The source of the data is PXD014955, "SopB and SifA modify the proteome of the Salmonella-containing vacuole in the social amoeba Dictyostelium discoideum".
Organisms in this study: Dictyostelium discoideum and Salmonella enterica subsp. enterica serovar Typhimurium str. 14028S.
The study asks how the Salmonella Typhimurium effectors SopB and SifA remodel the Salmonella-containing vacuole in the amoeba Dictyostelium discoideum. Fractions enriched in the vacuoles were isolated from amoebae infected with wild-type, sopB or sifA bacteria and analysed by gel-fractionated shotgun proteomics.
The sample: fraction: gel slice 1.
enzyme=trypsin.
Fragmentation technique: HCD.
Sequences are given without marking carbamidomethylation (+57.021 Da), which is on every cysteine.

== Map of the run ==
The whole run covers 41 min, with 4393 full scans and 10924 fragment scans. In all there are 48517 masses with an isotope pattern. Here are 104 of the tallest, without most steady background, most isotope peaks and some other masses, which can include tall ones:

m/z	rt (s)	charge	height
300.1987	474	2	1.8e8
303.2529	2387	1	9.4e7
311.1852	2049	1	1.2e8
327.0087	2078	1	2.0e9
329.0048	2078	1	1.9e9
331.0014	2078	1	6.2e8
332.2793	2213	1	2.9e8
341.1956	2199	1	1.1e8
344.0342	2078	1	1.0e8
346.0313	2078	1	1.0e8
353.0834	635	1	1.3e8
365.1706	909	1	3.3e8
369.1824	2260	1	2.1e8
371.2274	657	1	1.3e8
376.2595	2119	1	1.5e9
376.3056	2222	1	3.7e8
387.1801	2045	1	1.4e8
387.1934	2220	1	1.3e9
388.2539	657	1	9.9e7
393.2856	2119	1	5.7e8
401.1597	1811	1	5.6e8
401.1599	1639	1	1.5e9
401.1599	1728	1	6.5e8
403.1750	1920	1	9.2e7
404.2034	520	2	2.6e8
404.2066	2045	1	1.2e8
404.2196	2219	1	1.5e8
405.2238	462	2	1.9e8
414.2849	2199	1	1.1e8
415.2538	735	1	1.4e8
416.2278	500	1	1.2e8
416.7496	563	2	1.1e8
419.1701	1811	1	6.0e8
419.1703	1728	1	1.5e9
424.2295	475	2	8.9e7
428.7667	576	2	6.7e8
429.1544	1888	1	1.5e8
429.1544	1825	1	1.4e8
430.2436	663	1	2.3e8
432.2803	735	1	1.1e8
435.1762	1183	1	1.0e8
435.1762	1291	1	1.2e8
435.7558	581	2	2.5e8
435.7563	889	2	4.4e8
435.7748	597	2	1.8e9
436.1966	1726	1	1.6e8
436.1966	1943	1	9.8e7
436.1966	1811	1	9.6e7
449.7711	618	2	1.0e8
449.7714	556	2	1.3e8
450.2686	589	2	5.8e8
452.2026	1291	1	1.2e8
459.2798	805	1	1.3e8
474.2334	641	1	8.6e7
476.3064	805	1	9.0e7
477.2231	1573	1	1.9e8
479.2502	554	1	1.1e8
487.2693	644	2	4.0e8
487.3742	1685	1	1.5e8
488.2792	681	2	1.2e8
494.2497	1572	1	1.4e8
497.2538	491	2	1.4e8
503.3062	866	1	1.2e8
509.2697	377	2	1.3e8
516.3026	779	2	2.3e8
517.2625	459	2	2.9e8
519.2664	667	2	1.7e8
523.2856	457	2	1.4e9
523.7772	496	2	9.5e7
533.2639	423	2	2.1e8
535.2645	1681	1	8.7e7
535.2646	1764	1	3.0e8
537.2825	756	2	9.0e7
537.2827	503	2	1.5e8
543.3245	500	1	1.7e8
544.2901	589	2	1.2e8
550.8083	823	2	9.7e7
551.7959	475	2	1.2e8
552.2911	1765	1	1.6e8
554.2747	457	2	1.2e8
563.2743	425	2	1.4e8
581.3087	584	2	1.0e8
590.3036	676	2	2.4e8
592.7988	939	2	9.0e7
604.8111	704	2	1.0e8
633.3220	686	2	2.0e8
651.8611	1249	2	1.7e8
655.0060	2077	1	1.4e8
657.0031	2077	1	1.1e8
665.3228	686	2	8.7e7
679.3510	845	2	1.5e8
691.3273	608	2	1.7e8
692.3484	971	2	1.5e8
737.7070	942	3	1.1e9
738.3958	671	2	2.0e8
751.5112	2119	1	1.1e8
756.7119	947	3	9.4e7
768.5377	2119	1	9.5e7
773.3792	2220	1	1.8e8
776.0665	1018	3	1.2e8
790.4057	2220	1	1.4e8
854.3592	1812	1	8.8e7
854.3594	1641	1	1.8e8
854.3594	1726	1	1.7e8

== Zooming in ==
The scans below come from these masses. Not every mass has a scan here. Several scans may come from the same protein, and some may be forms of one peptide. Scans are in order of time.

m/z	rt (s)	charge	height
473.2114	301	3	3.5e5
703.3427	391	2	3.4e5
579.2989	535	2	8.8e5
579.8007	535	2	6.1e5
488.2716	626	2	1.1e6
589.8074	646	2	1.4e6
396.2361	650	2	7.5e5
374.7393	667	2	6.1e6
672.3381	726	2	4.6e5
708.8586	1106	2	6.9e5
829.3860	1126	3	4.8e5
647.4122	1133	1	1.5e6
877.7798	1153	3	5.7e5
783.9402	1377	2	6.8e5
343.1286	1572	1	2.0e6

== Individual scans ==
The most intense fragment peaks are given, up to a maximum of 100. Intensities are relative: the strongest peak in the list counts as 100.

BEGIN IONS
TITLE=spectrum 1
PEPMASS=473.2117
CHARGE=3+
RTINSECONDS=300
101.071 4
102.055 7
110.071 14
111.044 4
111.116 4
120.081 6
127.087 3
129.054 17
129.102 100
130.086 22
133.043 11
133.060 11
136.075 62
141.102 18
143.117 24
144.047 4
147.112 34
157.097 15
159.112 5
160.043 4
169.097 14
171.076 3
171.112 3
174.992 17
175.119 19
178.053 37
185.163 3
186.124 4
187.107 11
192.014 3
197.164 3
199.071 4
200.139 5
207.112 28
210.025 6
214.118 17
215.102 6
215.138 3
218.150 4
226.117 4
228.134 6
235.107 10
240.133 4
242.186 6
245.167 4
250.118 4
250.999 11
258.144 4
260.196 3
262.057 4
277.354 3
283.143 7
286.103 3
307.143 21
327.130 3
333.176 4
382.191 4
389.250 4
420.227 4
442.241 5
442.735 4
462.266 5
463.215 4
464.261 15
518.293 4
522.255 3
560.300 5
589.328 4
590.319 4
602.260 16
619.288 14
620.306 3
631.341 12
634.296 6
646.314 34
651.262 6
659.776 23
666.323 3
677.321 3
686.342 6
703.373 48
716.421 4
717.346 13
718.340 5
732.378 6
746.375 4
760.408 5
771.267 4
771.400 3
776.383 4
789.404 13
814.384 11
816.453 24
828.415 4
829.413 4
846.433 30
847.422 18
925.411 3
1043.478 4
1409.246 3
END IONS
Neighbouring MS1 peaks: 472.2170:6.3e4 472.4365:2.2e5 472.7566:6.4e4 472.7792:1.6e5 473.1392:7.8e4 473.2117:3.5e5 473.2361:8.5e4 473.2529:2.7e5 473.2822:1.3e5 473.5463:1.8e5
Call: VDCTQHEQLCK - secure
Assigned peaks: 101.071 imm Q | 102.055 imm E | 110.071 imm H | 129.102 y1-H2O | 130.086 y1-NH3 | 133.043 imm C(cam) | 147.112 y1 | 187.107 a2 | 215.102 b2 | 307.143 y2 | 420.227 y3 | 463.215 y7-NH3++ | 602.260 y9++ | 651.262 y10-NH3++ | 659.776 y10++ | 677.321 y5 | 814.384 y6 | 925.411 y7-NH3
Another precursor seems to contribute: VGGTALNDAK (2+), giving 157.097 b2 | 214.118 b3 | 218.150 y2 | 333.176 y3 | 560.300 y5 | 631.341 y6 | 789.404 y8 | 846.433 y9

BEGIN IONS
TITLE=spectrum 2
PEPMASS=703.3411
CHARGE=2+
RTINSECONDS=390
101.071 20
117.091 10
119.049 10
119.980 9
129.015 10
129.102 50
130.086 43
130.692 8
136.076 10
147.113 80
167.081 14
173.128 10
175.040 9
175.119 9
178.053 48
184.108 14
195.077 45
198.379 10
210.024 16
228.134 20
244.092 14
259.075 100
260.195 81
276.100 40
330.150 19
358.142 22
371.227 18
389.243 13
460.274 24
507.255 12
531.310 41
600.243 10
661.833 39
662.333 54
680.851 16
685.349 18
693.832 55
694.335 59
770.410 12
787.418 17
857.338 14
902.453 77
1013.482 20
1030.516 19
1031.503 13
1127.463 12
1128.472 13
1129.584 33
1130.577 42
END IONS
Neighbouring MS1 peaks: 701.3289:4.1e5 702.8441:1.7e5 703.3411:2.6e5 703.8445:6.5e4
Call: unknown

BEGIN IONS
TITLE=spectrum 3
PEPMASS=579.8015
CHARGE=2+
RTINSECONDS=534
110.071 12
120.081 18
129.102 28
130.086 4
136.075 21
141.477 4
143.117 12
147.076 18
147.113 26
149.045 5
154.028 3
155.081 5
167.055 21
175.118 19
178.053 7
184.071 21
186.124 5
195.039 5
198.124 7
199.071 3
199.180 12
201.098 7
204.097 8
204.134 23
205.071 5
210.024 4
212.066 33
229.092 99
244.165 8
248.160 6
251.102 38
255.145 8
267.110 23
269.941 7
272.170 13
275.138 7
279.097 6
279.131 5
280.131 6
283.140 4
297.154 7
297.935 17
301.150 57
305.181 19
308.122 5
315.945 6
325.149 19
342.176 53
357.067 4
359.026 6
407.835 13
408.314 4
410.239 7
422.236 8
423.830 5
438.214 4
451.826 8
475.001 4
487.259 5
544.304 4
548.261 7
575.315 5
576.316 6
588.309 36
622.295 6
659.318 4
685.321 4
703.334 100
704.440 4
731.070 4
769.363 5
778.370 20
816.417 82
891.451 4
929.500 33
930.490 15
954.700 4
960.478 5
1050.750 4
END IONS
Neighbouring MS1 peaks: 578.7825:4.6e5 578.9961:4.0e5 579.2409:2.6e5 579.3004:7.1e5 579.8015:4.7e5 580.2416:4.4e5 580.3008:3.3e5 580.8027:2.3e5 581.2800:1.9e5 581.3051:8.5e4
Call: NNLIDTNTPR as its M+1 isotope - secure
Assigned peaks: 175.118 y1 | 201.098 a2 | 212.066 b2-NH3 | 229.092 b2 | 255.145 y2-NH3 | 272.170 y2 | 325.149 b3-NH3 | 342.176 b3 | 487.259 y4 | 588.309 y5 | 685.321 y6-H2O | 703.334 y6 | 816.417 y7 | 929.500 y8

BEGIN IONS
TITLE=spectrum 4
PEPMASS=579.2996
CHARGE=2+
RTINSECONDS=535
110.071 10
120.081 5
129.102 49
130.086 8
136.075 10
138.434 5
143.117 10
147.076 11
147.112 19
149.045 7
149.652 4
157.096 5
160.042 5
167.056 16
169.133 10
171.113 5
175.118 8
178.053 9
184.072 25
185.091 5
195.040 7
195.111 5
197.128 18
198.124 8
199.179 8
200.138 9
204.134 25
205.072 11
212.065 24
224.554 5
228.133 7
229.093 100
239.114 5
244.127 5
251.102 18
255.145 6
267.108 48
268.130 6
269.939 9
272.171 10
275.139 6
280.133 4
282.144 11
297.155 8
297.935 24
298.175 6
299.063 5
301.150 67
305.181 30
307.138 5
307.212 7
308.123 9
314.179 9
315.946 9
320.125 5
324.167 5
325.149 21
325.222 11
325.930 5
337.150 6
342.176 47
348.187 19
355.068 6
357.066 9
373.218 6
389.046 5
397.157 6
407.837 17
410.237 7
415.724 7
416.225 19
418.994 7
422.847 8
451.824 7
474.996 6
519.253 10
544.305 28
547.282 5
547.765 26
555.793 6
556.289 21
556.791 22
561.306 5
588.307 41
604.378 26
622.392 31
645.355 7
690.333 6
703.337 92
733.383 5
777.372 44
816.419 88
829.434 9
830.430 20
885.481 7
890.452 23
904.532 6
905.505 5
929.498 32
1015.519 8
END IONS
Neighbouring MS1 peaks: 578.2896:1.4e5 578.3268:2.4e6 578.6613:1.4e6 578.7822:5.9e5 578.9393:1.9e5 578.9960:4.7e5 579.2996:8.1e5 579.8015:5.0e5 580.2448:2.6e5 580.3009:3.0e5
Call: NNLIDTNTPR - secure
Assigned peaks: 175.118 y1 | 212.065 b2-NH3 | 229.093 b2 | 255.145 y2-NH3 | 272.171 y2 | 314.179 a3 | 324.167 b3-H2O | 325.149 b3-NH3 | 342.176 b3 | 373.218 y3 | 588.307 y5 | 703.337 y6 | 816.419 y7 | 929.498 y8
Another precursor seems to contribute: KPVPVTPPSPSTPVSNK (3+), giving 147.112 y1 | 325.222 b3 | 348.187 y3 | 544.305 y5 | 622.392 b6 | 645.355 y6 | 829.434 y8

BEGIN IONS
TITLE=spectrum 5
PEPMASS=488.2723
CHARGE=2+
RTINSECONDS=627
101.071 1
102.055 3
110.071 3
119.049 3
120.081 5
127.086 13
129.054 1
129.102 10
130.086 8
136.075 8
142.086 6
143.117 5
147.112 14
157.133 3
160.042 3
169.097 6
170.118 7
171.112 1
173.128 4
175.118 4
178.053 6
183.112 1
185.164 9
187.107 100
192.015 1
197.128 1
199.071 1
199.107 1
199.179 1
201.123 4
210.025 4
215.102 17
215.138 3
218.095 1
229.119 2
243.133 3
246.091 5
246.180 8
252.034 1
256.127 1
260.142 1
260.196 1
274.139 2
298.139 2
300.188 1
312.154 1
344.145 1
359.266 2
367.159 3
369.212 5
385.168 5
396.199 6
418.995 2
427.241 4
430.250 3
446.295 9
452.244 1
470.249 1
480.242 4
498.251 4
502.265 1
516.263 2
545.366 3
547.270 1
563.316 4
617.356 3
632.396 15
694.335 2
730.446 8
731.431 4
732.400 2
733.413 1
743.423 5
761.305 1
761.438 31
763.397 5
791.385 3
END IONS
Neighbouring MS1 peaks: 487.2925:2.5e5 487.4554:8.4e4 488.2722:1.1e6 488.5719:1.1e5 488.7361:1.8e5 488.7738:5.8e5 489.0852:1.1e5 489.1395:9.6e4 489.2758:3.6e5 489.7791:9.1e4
Call: DVESVSIVK - secure
Assigned peaks: 102.055 imm E | 129.102 y1-H2O | 130.086 y1-NH3 | 147.112 y1 | 173.128 int. SI-CO | 183.112 int. SI-H2O | 187.107 a2 | 201.123 int. SI | 215.102 b2 | 215.138 y4-NH3++ | 229.119 int. VE | 246.180 y2 | 256.127 int. SVS-H2O | 274.139 int. SVS | 300.188 int. VSI | 344.145 b3 | 359.266 y3 | 446.295 y4 | 545.366 y5 | 632.396 y6 | 743.423 y7-H2O | 761.438 y7

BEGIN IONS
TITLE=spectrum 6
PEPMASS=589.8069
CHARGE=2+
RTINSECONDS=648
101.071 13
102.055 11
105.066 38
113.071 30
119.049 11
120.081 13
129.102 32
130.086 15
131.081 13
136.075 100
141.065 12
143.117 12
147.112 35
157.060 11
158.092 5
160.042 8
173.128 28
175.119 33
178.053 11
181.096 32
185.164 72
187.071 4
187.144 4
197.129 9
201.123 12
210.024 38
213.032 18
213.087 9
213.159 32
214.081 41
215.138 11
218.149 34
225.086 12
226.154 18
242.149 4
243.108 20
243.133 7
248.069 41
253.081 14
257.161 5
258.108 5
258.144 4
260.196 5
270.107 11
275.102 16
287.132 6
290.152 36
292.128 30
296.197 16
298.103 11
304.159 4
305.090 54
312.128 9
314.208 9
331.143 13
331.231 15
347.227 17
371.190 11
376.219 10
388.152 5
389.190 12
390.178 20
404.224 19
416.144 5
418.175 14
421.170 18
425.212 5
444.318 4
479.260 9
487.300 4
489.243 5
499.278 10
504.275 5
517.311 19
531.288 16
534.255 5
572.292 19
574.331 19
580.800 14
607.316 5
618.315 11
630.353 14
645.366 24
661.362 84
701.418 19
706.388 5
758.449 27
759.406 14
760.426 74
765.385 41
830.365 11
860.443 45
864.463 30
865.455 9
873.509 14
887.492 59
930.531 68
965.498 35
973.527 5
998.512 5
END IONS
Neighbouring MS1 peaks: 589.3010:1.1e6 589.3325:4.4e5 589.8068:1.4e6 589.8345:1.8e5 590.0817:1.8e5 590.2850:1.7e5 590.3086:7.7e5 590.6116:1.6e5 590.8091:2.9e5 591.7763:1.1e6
Call: SCGLVSSLQAR as its M+1 isotope - secure
Assigned peaks: 101.071 imm Q | 158.092 y1-NH3 | 175.119 y1 | 248.069 b2 | 305.090 b3 | 331.143 int. CGL | 390.178 a4 | 418.175 b4 | 487.300 y4 | 574.331 y5 | 661.362 y6 | 760.426 y7 | 873.509 y8 | 930.531 y9

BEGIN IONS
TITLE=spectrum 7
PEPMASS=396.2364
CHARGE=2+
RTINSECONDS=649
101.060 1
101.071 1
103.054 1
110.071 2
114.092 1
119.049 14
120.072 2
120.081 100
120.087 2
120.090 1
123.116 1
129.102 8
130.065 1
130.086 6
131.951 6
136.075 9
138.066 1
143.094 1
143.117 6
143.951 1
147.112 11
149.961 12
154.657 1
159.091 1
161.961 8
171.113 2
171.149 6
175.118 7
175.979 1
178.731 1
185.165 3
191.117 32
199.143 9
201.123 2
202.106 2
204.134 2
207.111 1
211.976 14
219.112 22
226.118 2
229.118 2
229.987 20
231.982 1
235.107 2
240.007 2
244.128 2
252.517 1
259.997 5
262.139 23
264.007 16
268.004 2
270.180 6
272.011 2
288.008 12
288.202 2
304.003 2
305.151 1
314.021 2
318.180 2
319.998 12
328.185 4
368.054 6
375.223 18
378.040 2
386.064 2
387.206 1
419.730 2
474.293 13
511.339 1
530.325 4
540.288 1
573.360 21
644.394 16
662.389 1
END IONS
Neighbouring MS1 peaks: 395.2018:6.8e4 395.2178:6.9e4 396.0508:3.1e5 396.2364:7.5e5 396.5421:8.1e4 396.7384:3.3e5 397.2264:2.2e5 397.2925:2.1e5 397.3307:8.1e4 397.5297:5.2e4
Call: FAVVIDK - secure
Assigned peaks: 120.081 imm F | 129.102 y1-H2O | 130.086 y1-NH3 | 143.117 int. AV-CO | 147.112 y1 | 171.113 int. AV | 171.149 int. VV-CO | 191.117 a2 | 199.143 int. VV | 201.123 int. ID-CO | 219.112 b2 | 229.118 int. ID | 244.128 y2-H2O | 262.139 y2 | 270.180 int. AVV | 318.180 b3 | 328.185 int. VID | 375.223 y3 | 474.293 y4 | 530.325 b5 | 573.360 y5 | 644.394 y6

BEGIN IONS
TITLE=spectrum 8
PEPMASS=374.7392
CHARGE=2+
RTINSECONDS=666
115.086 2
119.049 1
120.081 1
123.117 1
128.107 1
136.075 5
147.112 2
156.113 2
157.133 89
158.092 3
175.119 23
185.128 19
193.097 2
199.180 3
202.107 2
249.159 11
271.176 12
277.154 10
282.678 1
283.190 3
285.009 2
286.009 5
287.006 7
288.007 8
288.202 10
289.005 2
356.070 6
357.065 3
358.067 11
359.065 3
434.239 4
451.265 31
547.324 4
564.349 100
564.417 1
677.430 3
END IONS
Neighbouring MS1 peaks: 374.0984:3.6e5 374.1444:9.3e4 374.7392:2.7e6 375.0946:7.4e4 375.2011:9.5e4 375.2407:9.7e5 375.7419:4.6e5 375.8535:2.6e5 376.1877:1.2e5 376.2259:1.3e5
Call: unidentified

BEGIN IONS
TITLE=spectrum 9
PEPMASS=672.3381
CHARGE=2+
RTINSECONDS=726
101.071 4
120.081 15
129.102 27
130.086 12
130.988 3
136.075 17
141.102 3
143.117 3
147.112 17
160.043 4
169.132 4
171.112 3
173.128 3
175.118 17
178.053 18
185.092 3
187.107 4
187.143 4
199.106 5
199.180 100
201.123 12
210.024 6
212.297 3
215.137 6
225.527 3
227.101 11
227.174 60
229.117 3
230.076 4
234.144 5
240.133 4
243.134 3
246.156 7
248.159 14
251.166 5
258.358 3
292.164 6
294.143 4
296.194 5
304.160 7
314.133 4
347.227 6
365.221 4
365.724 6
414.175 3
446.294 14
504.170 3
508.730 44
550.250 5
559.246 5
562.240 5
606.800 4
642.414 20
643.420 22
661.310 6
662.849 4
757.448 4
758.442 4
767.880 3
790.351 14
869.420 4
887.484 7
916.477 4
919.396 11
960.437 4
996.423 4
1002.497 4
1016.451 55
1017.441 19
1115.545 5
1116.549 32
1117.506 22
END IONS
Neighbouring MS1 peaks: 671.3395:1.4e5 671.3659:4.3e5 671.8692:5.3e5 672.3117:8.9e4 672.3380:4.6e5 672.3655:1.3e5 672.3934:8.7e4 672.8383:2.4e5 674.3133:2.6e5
Call: ILTPEEVEEER - secure
Assigned peaks: 171.112 int. TP-CO | 175.118 y1 | 187.143 int. LT-CO | 199.106 int. TP | 199.180 a2 | 201.123 int. EV-CO | 215.137 int. LT | 227.101 int. PE | 227.174 b2 | 229.117 int. EV | 304.160 y2 | 508.730 y8++ | 550.250 y9-H2O++ | 559.246 y9++ | 562.240 y4 | 606.800 y10-H2O++ | 661.310 y5 | 790.351 y6 | 919.396 y7 | 1016.451 y8 | 1117.506 y9

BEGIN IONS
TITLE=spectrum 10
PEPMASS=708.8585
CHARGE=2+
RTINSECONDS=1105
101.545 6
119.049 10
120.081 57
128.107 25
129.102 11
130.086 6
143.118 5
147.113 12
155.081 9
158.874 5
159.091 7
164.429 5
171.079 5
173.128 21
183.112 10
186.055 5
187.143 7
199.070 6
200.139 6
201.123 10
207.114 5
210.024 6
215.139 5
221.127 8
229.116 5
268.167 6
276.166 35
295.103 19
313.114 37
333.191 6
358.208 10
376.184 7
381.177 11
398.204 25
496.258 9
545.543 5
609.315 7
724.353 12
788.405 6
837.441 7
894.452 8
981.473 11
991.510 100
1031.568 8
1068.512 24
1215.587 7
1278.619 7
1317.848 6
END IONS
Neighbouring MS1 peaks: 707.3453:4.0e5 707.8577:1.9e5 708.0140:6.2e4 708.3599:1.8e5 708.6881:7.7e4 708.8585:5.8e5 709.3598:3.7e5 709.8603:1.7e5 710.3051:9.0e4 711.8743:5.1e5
Call: VTFSGSLDLFSDK as its M+1 isotope - secure
Assigned peaks: 120.081 imm F | 129.102 y1-H2O | 130.086 y1-NH3 | 147.113 y1 | 173.128 a2 | 183.112 b2-H2O | 201.123 b2 | 376.184 int. DLF | 609.315 y5 | 724.353 y6 | 837.441 y7 | 981.473 y9 | 1068.512 y10 | 1215.587 y11

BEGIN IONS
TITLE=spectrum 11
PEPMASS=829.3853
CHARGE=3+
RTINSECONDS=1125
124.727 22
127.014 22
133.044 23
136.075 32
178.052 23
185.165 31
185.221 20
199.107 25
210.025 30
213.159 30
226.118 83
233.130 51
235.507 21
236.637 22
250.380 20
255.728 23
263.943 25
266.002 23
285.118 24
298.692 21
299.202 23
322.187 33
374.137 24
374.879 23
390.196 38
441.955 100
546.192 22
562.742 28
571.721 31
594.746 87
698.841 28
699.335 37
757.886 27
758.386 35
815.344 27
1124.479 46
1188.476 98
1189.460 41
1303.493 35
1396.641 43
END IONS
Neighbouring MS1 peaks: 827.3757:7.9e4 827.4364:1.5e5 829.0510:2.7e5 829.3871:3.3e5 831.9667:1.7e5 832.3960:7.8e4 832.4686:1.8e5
Call: VLNSTTPQIEVDPEM(+15.99)YFDGGEK as its M+1 isotope - uncertain
Assigned peaks: 136.075 imm Y | 185.165 a2 | 213.159 b2 | 299.202 a3 | 374.137 int. PEM(+15.99) | 390.196 y4 | 562.742 y10-CH4SO++ | 594.746 y10++ | 815.344 y7 | 1124.479 y10-CH4SO | 1188.476 y10 | 1303.493 y11

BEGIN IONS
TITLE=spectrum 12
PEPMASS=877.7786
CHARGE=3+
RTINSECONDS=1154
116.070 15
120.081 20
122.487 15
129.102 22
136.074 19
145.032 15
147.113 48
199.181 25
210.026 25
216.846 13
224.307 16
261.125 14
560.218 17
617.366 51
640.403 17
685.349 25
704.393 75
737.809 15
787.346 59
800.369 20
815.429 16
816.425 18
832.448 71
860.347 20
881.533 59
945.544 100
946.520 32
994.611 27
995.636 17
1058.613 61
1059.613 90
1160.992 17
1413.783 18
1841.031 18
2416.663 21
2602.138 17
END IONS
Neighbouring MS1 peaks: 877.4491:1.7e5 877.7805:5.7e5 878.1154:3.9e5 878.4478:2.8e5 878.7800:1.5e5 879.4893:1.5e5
Call: NKDDIVDSEDIDNVIIQSPM(+15.99)LIK as its M+1 isotope - uncertain; NKDDIVDSEDIDN(+0.98)VIIQSPM(+15.99)LIK - uncertain
The extra dalton could be deamidation or an isotope peak.
Assigned peaks, assuming the first: 129.102 y1-H2O | 147.113 y1 | 261.125 int. M(+15.99)L | 617.366 y5 | 640.403 y6-CH4SO | 685.349 b6 | 704.393 y6 | 800.369 b7 | 815.429 y7-NH3 | 832.448 y7 | 881.533 y8-CH4SO | 945.544 y8 | 1058.613 y9 | 1059.613 y9 13C

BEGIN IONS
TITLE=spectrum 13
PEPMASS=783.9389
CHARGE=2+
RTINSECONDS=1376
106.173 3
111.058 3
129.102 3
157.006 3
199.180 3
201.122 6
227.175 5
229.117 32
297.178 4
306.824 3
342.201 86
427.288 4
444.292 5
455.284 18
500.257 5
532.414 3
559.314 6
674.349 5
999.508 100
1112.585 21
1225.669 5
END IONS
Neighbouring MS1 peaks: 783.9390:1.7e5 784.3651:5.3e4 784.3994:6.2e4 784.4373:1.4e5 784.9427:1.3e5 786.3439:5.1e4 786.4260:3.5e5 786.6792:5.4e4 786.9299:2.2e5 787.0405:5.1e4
Call: DLLLLPIDDDVGIR - secure
Assigned peaks: 199.180 int. LL-CO | 201.122 a2 | 227.175 int. LL | 229.117 b2 | 342.201 b3 | 427.288 a4 | 444.292 y4 | 455.284 b4 | 500.257 y9++ | 559.314 y5 | 674.349 y6 | 999.508 y9 | 1112.585 y10 | 1225.669 y11

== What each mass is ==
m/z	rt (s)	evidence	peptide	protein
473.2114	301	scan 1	VDCTQHEQLCK	pdi2
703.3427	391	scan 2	unassigned	-
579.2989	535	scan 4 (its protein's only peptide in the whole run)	NNLIDTNTPR	DUF202 domain-containing protein (Q54JW8) (rests on one peptide)
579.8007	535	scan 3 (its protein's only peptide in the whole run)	NNLIDTNTPR as its M+1 isotope	DUF202 domain-containing protein (Q54JW8) (rests on one peptide)
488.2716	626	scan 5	DVESVSIVK	pdi2
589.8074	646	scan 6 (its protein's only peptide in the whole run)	SCGLVSSLQAR as its M+1 isotope	ddost (rests on one peptide)
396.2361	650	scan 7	FAVVIDK	pdi2
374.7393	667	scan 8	unassigned	-
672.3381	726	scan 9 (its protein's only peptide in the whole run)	ILTPEEVEEER	frmC (rests on one peptide)
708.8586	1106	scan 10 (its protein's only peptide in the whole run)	VTFSGSLDLFSDK as its M+1 isotope	ddost (rests on one peptide)
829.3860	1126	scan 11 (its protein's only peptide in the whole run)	VLNSTTPQIEVDPEM(+15.99)YFDGGEK as its M+1 isotope (uncertain)	DUF202 domain-containing protein (Q54JW8), if the peptide is right (rests on one peptide)
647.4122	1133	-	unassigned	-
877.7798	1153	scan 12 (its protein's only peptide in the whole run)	NKDDIVDSEDIDNVIIQSPM(+15.99)LIK as its M+1 isotope (uncertain)	DUF202 domain-containing protein (Q54JW8) (rests on one peptide)
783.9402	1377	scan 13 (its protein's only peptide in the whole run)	DLLLLPIDDDVGIR	forA (rests on one peptide)
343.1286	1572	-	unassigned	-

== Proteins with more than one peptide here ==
- Scans 1, 5 and 7: 3 peptides of Protein disulfide-isomerase 2 (pdi2, Q54EN4). These scans cover residues 98-108, 198-204 and 425-433 of its 513 residues.
- Scans 3, 4 and 12: 2 peptides of DUF202 domain-containing protein (DDB_G0287759, Q54JW8). These scans cover residues 7-16 and 154-176 of its 379 residues. Scan 11 may belong here too.
- Scans 6 and 10: 2 peptides of Dolichyl-diphosphooligosaccharide--protein glycosyltransferase 48 kDa subunit (ddost, Q54E62). These scans cover residues 213-223 and 228-240 of its 426 residues.